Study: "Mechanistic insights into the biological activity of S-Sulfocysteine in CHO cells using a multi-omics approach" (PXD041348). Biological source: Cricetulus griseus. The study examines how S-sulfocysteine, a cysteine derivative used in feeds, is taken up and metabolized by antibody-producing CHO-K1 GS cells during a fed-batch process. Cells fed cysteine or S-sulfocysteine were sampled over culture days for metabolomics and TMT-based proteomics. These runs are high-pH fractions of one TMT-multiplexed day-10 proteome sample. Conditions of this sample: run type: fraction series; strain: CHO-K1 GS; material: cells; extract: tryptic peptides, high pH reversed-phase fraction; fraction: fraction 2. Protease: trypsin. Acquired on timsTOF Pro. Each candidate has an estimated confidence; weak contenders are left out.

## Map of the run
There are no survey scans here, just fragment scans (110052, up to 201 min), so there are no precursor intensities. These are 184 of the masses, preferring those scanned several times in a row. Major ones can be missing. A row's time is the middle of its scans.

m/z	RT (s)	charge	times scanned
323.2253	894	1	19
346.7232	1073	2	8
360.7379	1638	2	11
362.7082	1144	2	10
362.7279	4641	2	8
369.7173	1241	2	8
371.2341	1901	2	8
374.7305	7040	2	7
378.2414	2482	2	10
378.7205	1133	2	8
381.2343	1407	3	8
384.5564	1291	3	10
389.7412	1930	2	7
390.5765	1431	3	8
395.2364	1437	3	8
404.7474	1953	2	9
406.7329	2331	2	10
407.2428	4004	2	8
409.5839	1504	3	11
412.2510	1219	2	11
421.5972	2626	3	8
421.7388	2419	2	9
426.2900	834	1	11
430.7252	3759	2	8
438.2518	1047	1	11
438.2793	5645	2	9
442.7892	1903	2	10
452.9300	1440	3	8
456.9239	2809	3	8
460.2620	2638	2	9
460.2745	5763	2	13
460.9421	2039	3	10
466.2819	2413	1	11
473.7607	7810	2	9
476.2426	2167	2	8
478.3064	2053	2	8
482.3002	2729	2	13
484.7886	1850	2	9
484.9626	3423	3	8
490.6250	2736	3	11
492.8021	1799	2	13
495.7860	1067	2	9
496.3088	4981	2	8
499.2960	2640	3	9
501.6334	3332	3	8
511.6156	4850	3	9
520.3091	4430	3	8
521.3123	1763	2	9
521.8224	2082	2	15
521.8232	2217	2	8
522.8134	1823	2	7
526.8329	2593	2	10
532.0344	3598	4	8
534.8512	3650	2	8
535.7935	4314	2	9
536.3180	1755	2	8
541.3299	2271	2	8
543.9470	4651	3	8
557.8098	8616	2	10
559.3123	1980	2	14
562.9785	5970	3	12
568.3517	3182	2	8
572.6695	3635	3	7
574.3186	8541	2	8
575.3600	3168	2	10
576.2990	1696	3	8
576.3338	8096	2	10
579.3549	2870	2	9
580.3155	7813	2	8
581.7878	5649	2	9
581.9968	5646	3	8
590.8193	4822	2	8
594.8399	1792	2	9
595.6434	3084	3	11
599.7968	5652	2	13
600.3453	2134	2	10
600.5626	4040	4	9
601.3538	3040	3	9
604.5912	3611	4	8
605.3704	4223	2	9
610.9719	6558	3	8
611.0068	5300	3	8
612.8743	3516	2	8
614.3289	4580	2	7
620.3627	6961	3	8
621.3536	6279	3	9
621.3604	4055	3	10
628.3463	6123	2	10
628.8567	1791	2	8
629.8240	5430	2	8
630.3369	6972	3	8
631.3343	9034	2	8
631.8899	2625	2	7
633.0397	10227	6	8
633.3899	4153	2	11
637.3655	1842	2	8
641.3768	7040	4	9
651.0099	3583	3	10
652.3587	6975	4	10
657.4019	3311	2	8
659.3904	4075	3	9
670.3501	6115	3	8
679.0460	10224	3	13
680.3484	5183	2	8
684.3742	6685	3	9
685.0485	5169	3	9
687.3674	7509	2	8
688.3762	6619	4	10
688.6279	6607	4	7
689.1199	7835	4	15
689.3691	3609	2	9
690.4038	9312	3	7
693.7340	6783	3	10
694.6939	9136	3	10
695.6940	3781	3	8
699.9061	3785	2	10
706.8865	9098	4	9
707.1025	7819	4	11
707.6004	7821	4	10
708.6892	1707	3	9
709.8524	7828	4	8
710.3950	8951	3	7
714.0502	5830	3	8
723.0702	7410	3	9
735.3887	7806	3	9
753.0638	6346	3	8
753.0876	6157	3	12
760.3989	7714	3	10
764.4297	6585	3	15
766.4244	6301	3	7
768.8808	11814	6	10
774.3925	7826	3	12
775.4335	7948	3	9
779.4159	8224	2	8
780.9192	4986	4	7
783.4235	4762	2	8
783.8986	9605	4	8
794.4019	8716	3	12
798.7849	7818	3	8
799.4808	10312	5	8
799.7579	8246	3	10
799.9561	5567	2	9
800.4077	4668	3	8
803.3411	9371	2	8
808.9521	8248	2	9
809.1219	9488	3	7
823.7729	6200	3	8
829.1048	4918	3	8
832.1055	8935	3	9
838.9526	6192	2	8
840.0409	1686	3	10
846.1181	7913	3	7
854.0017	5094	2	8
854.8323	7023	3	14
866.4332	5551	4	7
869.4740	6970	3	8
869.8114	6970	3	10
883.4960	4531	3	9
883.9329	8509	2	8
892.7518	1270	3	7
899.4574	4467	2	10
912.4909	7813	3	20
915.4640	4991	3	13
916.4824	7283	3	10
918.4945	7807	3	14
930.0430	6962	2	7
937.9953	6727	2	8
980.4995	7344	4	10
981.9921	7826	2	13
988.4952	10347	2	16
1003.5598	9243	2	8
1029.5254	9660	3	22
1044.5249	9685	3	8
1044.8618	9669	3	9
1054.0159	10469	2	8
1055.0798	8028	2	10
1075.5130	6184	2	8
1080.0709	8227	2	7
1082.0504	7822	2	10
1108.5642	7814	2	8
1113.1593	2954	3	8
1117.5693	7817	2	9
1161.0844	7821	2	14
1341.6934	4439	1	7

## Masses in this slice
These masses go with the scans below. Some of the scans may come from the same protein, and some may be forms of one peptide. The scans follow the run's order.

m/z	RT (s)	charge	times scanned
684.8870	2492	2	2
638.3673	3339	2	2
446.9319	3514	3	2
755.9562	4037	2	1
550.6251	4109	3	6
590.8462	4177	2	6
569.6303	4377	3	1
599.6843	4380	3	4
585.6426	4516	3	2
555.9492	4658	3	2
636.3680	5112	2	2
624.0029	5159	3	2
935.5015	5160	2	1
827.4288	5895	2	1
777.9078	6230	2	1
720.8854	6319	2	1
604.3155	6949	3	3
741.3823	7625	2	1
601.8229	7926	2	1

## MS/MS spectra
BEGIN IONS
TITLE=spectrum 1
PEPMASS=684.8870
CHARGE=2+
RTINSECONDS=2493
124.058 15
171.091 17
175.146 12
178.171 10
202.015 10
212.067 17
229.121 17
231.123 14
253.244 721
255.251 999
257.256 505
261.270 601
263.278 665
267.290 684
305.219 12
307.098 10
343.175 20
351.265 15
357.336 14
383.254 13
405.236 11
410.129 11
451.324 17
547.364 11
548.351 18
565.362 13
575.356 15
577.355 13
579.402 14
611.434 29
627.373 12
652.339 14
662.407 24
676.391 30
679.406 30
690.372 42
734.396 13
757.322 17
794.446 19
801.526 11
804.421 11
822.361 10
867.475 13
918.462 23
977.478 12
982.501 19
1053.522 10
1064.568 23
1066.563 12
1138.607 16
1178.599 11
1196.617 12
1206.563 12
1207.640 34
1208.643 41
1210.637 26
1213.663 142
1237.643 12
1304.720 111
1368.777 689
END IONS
What each peak is: 451.324: y1; 565.362: y2; 679.406: y3; 794.446: y4; 575.356: b3; 690.372: b4; 804.421: b5; 918.462: b6; 1368.777: precursor
Best hit: [+304.2071]-NGVDNNK[+304.2071] (prob. 50%); alternatively other (prob. 50%)
Protein: Septin-7 (H671_4g12516, A0A061I6G9), if the peptide is right

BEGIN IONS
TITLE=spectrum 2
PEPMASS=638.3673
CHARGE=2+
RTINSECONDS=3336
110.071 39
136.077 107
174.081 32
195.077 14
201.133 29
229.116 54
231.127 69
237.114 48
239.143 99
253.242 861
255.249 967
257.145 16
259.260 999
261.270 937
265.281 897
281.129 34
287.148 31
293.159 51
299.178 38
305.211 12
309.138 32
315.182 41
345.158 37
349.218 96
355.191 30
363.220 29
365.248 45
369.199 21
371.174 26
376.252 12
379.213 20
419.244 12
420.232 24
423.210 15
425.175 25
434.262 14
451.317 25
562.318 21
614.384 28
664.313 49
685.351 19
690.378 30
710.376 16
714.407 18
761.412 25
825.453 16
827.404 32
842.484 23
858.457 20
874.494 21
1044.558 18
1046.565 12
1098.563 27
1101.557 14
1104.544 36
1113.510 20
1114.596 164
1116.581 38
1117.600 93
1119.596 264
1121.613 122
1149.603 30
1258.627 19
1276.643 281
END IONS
What each peak is: 842.484: y7; 434.262: b1; 562.318: b2; 690.378: b3; 761.412: b4; 874.494: b5; 825.453: y7-NH3
Best hit: [+304.2071]-EQQALQVR (prob. 90%)
Protein: N-lysine methyltransferase SETD6 (Setd6, A0A061IAK5)

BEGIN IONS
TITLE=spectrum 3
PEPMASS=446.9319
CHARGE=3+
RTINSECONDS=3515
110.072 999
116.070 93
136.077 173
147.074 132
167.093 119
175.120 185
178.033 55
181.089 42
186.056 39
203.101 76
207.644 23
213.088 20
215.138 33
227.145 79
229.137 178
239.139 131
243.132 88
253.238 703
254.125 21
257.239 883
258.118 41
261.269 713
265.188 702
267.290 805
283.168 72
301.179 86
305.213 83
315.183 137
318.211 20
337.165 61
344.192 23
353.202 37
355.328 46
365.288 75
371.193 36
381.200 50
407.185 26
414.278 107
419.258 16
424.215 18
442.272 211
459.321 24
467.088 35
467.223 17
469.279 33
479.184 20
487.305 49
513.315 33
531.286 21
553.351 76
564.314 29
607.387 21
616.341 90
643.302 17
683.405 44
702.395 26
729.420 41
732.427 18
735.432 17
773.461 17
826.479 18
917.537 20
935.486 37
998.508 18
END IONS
What each peak is: 175.120: y1; 487.305: y4; 616.341: y5; 729.420: y6; 826.479: y7; 442.272: b1; 513.315: b2; 414.278: a1; 371.193: int IEQ; 110.072: imm H; 305.213: cleaved tag
Best hit: [+304.2071]-HAPIEQLAR (prob. 99%)
Protein: Protein numb-like (I79_012294, G3HNF6)

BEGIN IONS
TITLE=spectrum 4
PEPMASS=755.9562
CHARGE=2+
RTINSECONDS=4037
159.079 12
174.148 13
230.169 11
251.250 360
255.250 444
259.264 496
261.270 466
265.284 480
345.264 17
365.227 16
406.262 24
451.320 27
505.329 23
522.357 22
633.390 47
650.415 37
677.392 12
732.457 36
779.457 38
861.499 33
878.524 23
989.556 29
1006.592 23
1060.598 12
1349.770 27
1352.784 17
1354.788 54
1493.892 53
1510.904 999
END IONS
What each peak is: 451.320: y1; 522.357: y2; 650.415: y3; 779.457: y4; 878.524: y5; 1006.592: y6; 406.262: b1; 505.329: b2; 633.390: b3; 732.457: b4; 861.499: b5; 989.556: b6; 1060.598: b7; 1510.904: precursor
Best hit: [+304.2071]-TVQVEQAK[+304.2071] (prob. 90%)
Protein: Septin-7 (H671_4g12516, A0A061I6G9)

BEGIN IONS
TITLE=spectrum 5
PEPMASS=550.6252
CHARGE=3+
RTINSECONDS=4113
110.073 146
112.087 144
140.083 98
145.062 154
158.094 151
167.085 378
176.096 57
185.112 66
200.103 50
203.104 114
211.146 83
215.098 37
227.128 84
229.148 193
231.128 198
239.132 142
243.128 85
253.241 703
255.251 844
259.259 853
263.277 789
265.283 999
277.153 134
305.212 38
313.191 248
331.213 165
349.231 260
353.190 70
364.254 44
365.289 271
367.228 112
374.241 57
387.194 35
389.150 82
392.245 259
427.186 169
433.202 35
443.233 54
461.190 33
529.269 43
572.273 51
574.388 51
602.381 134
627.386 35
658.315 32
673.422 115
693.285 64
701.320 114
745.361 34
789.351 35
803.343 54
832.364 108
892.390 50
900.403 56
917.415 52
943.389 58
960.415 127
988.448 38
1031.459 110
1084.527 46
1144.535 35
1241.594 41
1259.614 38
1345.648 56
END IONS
What each peak is: 392.245: b1; 602.381: b3; 673.422: b4; 158.094: y1-NH3; 443.233: y3-NH3; 572.273: y4-NH3; 701.320: y5-NH3; 832.364: y6-NH3; 960.415: y7-NH3; 1031.459: y8-NH3; 1144.535: y9-NH3; 1241.594: y10-NH3; 364.254: a1; 574.388: a3; 112.087: imm R-NH3; 305.212: cleaved tag
Best hit: [+304.2071]-SPLAQMEEERR (prob. 90%)
Protein: Septin-7 (H671_4g12516, A0A061I6G9)

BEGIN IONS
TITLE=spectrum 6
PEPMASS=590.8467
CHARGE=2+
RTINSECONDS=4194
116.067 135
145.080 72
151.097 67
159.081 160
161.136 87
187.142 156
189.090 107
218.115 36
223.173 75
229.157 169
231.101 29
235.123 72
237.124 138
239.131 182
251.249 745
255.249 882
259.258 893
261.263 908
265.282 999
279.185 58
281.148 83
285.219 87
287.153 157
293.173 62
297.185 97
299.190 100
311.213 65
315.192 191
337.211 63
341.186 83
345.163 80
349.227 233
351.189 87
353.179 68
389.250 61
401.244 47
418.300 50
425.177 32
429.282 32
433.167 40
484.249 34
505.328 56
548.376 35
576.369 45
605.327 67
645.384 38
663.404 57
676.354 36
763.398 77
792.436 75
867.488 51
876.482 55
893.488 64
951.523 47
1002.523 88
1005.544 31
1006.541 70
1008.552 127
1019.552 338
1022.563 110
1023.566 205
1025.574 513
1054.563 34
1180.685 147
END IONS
What each peak is: 389.250: y3; 605.327: y5; 676.354: y6; 763.398: y7; 418.300: b1; 505.328: b2; 576.369: b3; 663.404: b4; 792.436: b5; 893.488: b6; 645.384: b4-H2O; 548.376: a3; 1180.685: precursor
Best hit: [+304.2071]-LSASETLR (prob. 90%)
Protein: 28S ribosomal protein S36, mitochondrial (Kgd4, A0A8C2MFV4)

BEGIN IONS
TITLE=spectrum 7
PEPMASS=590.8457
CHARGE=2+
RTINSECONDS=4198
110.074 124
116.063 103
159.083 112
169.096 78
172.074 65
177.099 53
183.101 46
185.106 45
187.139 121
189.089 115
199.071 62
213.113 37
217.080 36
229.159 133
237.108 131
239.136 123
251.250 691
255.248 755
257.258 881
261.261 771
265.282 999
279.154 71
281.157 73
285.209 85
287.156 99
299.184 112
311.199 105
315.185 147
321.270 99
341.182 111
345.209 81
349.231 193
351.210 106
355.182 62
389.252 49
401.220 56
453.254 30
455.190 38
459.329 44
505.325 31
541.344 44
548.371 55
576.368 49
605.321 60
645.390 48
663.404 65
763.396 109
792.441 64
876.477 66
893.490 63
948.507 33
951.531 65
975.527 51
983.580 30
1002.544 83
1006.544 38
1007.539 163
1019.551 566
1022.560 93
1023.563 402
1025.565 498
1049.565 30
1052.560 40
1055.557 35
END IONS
Same precursor as scan 6 and at about the same time. The peaks in common include scan 6's b2, b3, b4, b5, b6, y3, y5 and y7.
What each peak is: 389.252: y3; 605.321: y5; 763.396: y7; 505.325: b2; 576.368: b3; 663.404: b4; 792.441: b5; 893.490: b6; 645.390: b4-H2O; 548.371: a3
Best hit: [+304.2071]-LSASETLR (prob. 90%)
Protein: 28S ribosomal protein S36, mitochondrial (Kgd4, A0A8C2MFV4)

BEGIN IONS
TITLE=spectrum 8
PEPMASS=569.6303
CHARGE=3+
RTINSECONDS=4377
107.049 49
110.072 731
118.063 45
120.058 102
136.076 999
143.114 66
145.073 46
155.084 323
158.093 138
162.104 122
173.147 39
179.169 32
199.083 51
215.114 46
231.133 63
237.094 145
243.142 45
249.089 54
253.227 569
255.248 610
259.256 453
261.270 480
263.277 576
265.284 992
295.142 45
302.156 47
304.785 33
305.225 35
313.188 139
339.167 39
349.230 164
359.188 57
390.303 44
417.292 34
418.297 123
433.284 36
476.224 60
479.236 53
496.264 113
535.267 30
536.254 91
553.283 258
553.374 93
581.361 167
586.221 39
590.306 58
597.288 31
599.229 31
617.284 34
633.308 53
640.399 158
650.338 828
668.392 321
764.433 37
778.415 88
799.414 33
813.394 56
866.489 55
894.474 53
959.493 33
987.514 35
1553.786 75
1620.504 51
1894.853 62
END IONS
What each peak is: 496.264: y4; 553.283: y5; 650.338: y6; 813.394: y7; 418.297: b1; 581.361: b2; 668.392: b3; 894.474: b5; 158.093: y1-NH3; 479.236: y4-NH3; 535.267: y5-H2O; 536.254: y5-NH3; 633.308: y6-NH3; 390.303: a1; 553.374: a2; 640.399: a3; 866.489: a5; 339.167: int PGPS; 476.224: int PGPSH; 110.072: imm H; 136.076: imm Y
Best hit: [+304.2071]-LYSPEYPGPSHR (prob. 99%)
Protein: Septin-7 (H671_4g12516, A0A061I6G9)

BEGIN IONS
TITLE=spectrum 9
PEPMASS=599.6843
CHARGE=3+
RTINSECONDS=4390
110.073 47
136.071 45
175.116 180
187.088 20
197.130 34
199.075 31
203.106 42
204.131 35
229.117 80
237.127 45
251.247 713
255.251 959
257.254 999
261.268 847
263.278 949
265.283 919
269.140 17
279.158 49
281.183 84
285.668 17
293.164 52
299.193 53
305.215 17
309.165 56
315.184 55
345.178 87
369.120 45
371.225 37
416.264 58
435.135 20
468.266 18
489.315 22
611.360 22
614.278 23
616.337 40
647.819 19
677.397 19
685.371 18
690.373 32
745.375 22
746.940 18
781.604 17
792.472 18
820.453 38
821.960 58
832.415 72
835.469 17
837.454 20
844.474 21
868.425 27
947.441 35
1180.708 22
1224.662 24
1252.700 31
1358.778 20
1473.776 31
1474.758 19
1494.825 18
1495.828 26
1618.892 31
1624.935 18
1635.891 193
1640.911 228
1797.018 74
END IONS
What each peak is: 175.116: y1; 416.264: y3; 616.337: y5; 745.375: y6; 832.415: y7; 947.441: y8; 690.373: y9++; 1797.018: precursor; 305.215: cleaved tag
Best hit: [+304.2071]-LK[+304.2071]DSEAELQR (prob. 90%)
Protein: Septin-7 (H671_4g12516, A0A061I6G9)

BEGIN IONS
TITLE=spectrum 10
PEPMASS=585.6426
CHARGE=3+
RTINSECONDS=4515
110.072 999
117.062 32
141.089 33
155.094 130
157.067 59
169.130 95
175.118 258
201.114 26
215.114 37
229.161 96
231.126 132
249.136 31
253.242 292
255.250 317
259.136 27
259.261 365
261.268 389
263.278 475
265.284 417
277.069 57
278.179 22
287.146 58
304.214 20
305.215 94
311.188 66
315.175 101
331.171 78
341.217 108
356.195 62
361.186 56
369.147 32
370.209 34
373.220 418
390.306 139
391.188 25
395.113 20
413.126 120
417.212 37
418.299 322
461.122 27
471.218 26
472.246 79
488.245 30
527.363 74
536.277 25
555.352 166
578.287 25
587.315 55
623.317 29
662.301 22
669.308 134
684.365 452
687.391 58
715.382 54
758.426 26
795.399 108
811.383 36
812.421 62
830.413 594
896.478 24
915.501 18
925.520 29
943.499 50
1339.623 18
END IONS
What each peak is: 175.118: y1; 373.220: y3; 488.245: y4; 587.315: y5; 684.365: y6; 812.421: y7; 925.520: y8; 669.308: y11++; 418.299: b1; 555.352: b2; 278.179: b2++; 715.382: b3; 830.413: b4; 943.499: b5; 472.246: b5++; 536.277: b6++; 259.136: y2-NH3; 356.195: y3-NH3; 471.218: y4-NH3; 795.399: y7-NH3; 390.306: a1; 527.363: a2; 687.391: a3; 915.501: a5; 110.072: imm H; 305.215: cleaved tag
Best hit: [+304.2071]-IHC[+57.0215]DLQPVDPTR (prob. 99%)
Protein: Endoglin (Eng, A0A8C2MBV1)

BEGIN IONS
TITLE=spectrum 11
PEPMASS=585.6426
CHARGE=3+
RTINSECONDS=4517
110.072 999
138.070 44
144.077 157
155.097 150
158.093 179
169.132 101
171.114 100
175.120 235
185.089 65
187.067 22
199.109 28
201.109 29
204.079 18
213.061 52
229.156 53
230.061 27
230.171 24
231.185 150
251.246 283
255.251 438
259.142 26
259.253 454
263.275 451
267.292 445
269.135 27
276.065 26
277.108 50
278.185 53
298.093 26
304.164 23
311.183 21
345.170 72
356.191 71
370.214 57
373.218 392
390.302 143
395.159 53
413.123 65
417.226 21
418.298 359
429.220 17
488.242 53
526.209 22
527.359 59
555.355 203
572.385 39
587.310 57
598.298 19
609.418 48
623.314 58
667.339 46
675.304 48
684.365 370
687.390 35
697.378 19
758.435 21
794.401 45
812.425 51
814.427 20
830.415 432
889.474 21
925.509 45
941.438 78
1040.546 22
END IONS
Same precursor as scan 10 and at about the same time. Shared peaks include that scan's b4, y1, y3, y4, y5, y6, y7 and y8.
What each peak is: 175.120: y1; 373.218: y3; 488.242: y4; 587.310: y5; 684.365: y6; 812.425: y7; 925.509: y8; 1040.546: y9; 418.298: b1; 555.355: b2; 278.185: b2++; 830.415: b4; 158.093: y1-NH3; 259.142: y2-NH3; 356.191: y3-NH3; 667.339: y6-NH3; 794.401: y7-H2O; 697.378: b3-H2O; 390.302: a1; 527.359: a2; 687.390: a3; 171.114: int PT-CO; 199.109: int PT; 276.065: int C[+57.0215]D; 413.123: int HC[+57.0215]D; 526.209: int HC[+57.0215]DL; 110.072: imm H
Best hit: [+304.2071]-IHC[+57.0215]DLQPVDPTR (prob. 99%)
Protein: Endoglin (Eng, A0A8C2MBV1)

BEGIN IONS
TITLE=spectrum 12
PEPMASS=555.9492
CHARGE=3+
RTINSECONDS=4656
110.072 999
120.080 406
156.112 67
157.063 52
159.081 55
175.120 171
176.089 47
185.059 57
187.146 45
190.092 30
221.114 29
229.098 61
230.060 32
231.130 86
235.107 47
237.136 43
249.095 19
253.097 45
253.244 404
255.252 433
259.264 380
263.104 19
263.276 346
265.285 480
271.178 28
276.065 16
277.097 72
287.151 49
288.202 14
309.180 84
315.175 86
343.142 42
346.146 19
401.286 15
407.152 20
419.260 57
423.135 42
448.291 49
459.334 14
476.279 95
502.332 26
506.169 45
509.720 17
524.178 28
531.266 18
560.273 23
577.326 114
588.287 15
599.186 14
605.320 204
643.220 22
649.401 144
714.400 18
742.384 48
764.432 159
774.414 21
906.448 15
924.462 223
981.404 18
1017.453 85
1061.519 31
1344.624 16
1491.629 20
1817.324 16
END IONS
What each peak is: 175.120: y1; 288.202: y2; 401.286: y3; 502.332: y4; 649.401: y5; 764.432: y6; 924.462: y7; 1061.519: y8; 531.266: y8++; 419.260: b1; 476.279: b2; 605.320: b3; 742.384: b4; 1017.453: b6; 271.178: y2-NH3; 906.448: y7-H2O; 588.287: b3-NH3; 448.291: a2; 577.326: a3; 235.107: int DF-CO; 263.104: int DF; 276.065: int C[+57.0215]D; 423.135: int C[+57.0215]DF; 524.178: int C[+57.0215]DFT; 110.072: imm H; 120.080: imm F
Best hit: [+304.2071]-NGEHC[+57.0215]DFTILR (prob. 99%)
Protein: Septin-7 (H671_4g12516, A0A061I6G9)

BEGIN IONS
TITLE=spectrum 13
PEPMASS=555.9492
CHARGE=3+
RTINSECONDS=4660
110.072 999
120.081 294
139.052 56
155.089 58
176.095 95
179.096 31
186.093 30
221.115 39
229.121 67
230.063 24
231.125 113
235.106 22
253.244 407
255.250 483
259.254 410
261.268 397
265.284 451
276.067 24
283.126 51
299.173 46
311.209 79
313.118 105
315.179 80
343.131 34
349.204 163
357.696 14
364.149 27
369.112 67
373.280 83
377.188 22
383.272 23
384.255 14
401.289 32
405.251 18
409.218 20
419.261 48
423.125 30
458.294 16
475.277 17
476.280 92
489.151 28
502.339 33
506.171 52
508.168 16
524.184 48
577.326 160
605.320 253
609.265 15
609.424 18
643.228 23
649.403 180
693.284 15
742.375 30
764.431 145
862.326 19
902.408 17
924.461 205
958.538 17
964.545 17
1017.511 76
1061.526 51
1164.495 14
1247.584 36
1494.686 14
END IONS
Same precursor as scan 12 and at about the same time. Recurring here: that scan's b3, b4, y3, y4, y5, y6, y7 and y8.
What each peak is: 401.289: y3; 502.339: y4; 649.403: y5; 764.431: y6; 924.461: y7; 1061.526: y8; 1247.584: y10; 419.261: b1; 476.280: b2; 605.320: b3; 742.375: b4; 902.408: b5; 1164.495: b7; 384.255: y3-NH3; 577.326: a3; 364.149: int DFT; 524.184: int C[+57.0215]DFT; 110.072: imm H; 120.081: imm F
Best hit: [+304.2071]-NGEHC[+57.0215]DFTILR (prob. 99%)
Protein: Septin-7 (H671_4g12516, A0A061I6G9)

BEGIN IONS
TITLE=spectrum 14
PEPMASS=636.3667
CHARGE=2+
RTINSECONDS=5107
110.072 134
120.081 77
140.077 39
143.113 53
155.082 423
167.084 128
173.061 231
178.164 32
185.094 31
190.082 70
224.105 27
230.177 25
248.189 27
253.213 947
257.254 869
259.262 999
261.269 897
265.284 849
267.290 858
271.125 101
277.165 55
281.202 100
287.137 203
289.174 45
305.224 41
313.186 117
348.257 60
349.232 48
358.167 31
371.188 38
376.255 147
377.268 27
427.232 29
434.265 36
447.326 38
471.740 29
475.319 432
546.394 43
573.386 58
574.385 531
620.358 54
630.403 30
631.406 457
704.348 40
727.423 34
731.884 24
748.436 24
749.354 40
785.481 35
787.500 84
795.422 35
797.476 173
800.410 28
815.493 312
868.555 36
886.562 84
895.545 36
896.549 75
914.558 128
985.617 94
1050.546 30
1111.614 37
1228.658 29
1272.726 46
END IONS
What each peak is: 190.082: y2; 287.137: y3; 358.167: y4; 376.255: b1; 475.319: b2; 574.385: b3; 631.406: b4; 815.493: b6; 914.558: b7; 985.617: b8; 797.476: b6-H2O; 896.549: b7-H2O; 348.257: a1; 447.326: a2; 546.394: a3; 787.500: a6; 886.562: a7
Best hit: [+304.2071]-AVVGPSVAPGN (prob. 99%)
Protein: Protein numb-like (I79_012294, G3HNF6)

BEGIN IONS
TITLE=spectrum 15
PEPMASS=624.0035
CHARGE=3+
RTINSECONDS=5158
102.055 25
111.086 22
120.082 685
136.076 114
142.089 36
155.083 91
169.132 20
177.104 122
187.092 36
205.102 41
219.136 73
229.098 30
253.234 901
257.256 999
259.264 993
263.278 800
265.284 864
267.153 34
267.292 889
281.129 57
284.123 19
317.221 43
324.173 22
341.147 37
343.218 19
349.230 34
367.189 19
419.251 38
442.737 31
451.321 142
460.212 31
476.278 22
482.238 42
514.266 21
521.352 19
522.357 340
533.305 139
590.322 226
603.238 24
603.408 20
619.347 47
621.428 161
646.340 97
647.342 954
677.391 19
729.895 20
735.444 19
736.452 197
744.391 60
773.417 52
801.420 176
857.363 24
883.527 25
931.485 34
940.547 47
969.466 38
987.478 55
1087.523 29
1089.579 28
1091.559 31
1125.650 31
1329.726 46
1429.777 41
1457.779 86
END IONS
What each peak is: 451.321: y1; 522.357: y2; 621.428: y3; 736.452: y4; 883.527: y5; 940.547: y6; 419.251: b2; 476.278: b3; 533.305: b4; 590.322: b5; 647.342: b6; 744.391: b7; 801.420: b8; 987.478: b10; 969.466: b10-H2O; 619.347: a6; 284.123: int PGE; 341.147: int GPGE; 603.238: int PGEGFD; 102.055: imm E; 120.082: imm F
Best hit: [+304.2071]-GGGGGGPGEGFDVAK[+304.2071] (prob. 99%)
Protein: Developmentally-regulated GTP-binding protein 1 (Drg1, A0A8C2QJB1)

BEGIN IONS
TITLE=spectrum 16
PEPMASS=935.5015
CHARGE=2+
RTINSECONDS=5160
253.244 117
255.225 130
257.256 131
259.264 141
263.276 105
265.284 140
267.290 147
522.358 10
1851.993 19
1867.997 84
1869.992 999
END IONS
What each peak is: 522.358: y2; 1869.992: precursor
Best hit: [+304.2071]-GGGGGGPGEGFDVAK[+304.2071] (prob. 60%); alternatively other (prob. 40%)
Protein: Developmentally-regulated GTP-binding protein 1 (Drg1, A0A8C2QJB1), if the peptide is right

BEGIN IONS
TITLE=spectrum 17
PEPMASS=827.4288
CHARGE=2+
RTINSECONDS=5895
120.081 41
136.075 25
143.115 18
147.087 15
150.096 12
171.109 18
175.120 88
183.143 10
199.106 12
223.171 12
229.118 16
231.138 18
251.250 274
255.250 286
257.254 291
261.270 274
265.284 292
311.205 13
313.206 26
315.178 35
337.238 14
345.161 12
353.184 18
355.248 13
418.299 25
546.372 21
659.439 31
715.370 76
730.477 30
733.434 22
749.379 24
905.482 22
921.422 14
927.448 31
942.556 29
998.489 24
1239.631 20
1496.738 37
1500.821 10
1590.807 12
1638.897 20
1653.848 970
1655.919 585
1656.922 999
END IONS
What each peak is: 175.120: y1; 733.434: y7; 905.482: y9; 749.379: b5; 921.422: b7; 1653.848: precursor; 120.081: imm F
Best hit: [+304.2071]-GGQSDGDAVAGFLR (prob. 50%); alternatively other (prob. 50%)
Protein: N-lysine methyltransferase SETD6 (Setd6, A0A061IAK5), if the peptide is right

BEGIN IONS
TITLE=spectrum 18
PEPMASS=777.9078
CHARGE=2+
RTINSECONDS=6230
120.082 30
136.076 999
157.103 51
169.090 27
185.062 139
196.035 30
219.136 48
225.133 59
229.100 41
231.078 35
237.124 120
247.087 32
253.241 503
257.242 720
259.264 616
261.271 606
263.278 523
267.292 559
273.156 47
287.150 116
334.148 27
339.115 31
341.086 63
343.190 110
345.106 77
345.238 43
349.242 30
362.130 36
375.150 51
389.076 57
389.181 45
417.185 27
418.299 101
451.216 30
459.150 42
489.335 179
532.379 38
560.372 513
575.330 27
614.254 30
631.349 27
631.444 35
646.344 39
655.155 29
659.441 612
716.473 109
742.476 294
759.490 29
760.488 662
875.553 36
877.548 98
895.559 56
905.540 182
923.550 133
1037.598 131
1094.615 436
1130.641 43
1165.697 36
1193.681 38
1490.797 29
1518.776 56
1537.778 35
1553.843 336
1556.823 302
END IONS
What each peak is: 362.130: y3; 418.299: b1; 489.335: b2; 560.372: b3; 659.441: b4; 760.488: b5; 923.550: b6; 1037.598: b7; 1094.615: b8; 1193.681: b9; 345.106: y3-NH3; 614.254: y6-H2O; 742.476: b5-H2O; 905.540: b6-H2O; 532.379: a3; 631.444: a4; 895.559: a6; 136.076: imm Y
Best hit: [+304.2071]-LAAVTYNGVDNN (prob. 99%)
Protein: Septin-7 (H671_4g12516, A0A061I6G9)

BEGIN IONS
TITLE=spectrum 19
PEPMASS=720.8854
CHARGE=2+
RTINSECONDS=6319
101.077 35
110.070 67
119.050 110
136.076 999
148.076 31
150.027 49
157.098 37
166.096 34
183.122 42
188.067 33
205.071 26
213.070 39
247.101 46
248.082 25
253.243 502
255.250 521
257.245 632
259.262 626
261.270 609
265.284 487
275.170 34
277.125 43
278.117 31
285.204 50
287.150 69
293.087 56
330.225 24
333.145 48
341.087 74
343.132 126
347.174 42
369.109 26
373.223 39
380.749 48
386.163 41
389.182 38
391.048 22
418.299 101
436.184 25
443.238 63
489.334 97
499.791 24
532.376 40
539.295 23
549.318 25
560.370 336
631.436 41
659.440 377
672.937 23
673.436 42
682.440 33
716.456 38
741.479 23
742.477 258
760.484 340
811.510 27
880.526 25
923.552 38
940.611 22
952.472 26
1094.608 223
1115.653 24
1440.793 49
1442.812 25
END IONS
Against scan 18, the neutral mass is about 114.04 Da lighter. The peaks in common include scan 18's b1, b2, b3, b4, b5, b6 and b8.
What each peak is: 418.299: b1; 489.334: b2; 560.370: b3; 659.440: b4; 760.484: b5; 923.552: b6; 1094.608: b8; 386.163: y4-H2O; 742.477: b5-H2O; 532.376: a3; 436.184: int TYNG; 136.076: imm Y
Best hit: [+304.2071]-LAAVTYNGVDN (prob. 99%)
Protein: Septin-7 (H671_4g12516, A0A061I6G9)

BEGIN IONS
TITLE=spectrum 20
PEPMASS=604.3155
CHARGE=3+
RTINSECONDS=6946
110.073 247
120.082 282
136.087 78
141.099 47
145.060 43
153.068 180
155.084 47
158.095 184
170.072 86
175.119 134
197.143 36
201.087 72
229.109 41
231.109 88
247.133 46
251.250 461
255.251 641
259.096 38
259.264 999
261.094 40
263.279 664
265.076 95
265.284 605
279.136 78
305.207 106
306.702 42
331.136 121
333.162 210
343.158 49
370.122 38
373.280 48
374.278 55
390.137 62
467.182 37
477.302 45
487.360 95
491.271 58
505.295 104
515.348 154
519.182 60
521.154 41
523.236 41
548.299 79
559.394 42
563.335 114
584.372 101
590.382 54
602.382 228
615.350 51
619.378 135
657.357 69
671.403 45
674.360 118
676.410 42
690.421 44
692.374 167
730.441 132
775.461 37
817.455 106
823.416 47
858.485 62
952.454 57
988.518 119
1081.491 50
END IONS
What each peak is: 175.119: y1; 563.335: y4; 692.374: y5; 823.416: y6; 952.454: y7; 1081.491: y8; 515.348: b2; 602.382: b3; 730.441: b4; 988.518: b6; 158.095: y1-NH3; 674.360: y5-H2O; 584.372: b3-H2O; 374.278: a1; 487.360: a2; 120.082: imm F
Best hit: [+304.2071]-PISQEEMEFIQR (prob. 99%)
Protein: 28S ribosomal protein S36, mitochondrial (Kgd4, A0A8C2MFV4)

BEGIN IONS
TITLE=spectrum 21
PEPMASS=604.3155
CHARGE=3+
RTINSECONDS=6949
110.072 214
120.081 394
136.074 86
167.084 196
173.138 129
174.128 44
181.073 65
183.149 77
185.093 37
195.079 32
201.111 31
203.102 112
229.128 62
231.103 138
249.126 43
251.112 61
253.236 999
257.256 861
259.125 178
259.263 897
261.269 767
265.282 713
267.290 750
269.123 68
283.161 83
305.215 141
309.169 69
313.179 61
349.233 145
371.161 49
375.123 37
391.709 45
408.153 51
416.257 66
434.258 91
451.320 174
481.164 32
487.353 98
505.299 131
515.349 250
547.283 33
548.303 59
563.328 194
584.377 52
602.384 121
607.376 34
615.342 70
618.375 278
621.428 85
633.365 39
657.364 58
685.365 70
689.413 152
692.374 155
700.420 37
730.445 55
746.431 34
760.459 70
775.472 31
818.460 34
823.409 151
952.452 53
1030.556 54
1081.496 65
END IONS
Same precursor as scan 20 and at about the same time. Recurring here: scan 20's b2, b3, b4, y4, y5, y6, y7 and y8.
What each peak is: 416.257: y3; 563.328: y4; 692.374: y5; 823.409: y6; 952.452: y7; 1081.496: y8; 515.349: b2; 602.384: b3; 730.445: b4; 584.377: b3-H2O; 487.353: a2; 120.081: imm F; 305.215: cleaved tag
Best hit: [+304.2071]-PISQEEMEFIQR (prob. 95%)
Protein: 28S ribosomal protein S36, mitochondrial (Kgd4, A0A8C2MFV4)

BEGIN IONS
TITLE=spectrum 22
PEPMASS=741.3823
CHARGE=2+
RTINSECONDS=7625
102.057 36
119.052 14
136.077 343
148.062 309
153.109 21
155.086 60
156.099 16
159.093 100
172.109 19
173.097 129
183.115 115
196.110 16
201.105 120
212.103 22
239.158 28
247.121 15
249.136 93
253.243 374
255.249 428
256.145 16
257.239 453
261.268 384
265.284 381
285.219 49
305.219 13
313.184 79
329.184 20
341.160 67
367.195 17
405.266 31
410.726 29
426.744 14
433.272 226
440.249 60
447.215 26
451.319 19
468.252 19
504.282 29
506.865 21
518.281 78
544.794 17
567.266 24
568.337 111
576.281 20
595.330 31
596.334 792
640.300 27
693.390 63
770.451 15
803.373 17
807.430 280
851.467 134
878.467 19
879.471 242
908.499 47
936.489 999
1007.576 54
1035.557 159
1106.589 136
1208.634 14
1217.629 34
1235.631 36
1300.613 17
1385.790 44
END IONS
What each peak is: 148.062: y1; 447.215: y4; 433.272: b1; 596.334: b2; 693.390: b3; 879.471: b4; 936.489: b5; 1035.557: b6; 1106.589: b7; 1235.631: b8; 1217.629: b8-H2O; 568.337: a2; 851.467: a4; 908.499: a5; 341.160: int PWG; 136.077: imm Y; 159.093: imm W
Best hit: [+304.2071]-QYPWGVAEVE (prob. 99%)
Protein: Septin-7 (H671_4g12516, A0A061I6G9)

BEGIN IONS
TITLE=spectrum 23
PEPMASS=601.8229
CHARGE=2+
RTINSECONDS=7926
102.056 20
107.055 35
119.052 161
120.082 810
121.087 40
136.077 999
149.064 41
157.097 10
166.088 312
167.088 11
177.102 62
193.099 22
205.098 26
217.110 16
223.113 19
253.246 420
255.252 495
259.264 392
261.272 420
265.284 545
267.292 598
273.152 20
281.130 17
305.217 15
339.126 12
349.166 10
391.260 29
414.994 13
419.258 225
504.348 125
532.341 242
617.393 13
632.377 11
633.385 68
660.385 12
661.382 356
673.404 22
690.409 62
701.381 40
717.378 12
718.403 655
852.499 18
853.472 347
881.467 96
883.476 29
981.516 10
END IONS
What each peak is: 166.088: y1; 419.258: b1; 532.341: b2; 661.382: b3; 718.403: b4; 881.467: b5; 205.098: y2-H2O; 701.381: b4-NH3; 391.260: a1; 504.348: a2; 633.385: a3; 690.409: a4; 853.472: a5; 157.097: int VG; 102.056: imm E; 120.082: imm F; 136.077: imm Y; 121.087: imm F isotope
Best hit: [+304.2071]-NLEGYVGF (prob. 98%)
Protein: Septin-7 (H671_4g12516, A0A061I6G9)

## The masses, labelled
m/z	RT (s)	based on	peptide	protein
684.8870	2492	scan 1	[+304.2071]-NGVDNNK[+304.2071] (uncertain)	Septin-7 (A0A061I6G9), if the peptide is right
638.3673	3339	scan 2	[+304.2071]-EQQALQVR	Setd6
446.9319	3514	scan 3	[+304.2071]-HAPIEQLAR	Protein numb-like (G3HNF6)
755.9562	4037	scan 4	[+304.2071]-TVQVEQAK[+304.2071]	Septin-7 (A0A061I6G9)
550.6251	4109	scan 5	[+304.2071]-SPLAQMEEERR	Septin-7 (A0A061I6G9)
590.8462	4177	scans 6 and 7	[+304.2071]-LSASETLR	Kgd4
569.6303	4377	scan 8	[+304.2071]-LYSPEYPGPSHR	Septin-7 (A0A061I6G9)
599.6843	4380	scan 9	[+304.2071]-LK[+304.2071]DSEAELQR	Septin-7 (A0A061I6G9)
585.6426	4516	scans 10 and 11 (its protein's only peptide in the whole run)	[+304.2071]-IHC[+57.0215]DLQPVDPTR	Eng (rests on one peptide)
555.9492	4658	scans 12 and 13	[+304.2071]-NGEHC[+57.0215]DFTILR	Septin-7 (A0A061I6G9)
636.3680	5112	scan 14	[+304.2071]-AVVGPSVAPGN	Protein numb-like (G3HNF6)
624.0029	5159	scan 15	[+304.2071]-GGGGGGPGEGFDVAK[+304.2071]	Drg1
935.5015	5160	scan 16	[+304.2071]-GGGGGGPGEGFDVAK[+304.2071] (uncertain)	Drg1, if the peptide is right
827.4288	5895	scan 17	[+304.2071]-GGQSDGDAVAGFLR (only a guess)	Setd6, if the peptide is right
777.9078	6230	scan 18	[+304.2071]-LAAVTYNGVDNN	Septin-7 (A0A061I6G9)
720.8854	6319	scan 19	[+304.2071]-LAAVTYNGVDN	Septin-7 (A0A061I6G9)
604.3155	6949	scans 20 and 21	[+304.2071]-PISQEEMEFIQR	Kgd4
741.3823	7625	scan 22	[+304.2071]-QYPWGVAEVE	Septin-7 (A0A061I6G9)
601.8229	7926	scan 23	[+304.2071]-NLEGYVGF	Septin-7 (A0A061I6G9)

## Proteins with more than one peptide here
- Scans 3 and 14: 2 peptides of Protein numb-like (I79_012294, G3HNF6). These scans cover residues 272-282 and 313-321 of its 702 residues.
- Scans 4, 5, 8, 9, 12, 13, 18, 19, 22 and 23: 9 peptides of Septin-7 (H671_4g12516, A0A061I6G9). These scans cover residues 104-111, 153-164, 168-175, 344-364, 392-403, 412-422 and 450-459 of its 515 residues. Scan 1 may belong here too.
- Scans 6, 7, 20 and 21: 2 peptides of 28S ribosomal protein S36, mitochondrial (Kgd4, A0A8C2MFV4). These scans cover residues 34-41 and 88-99 of its 103 residues.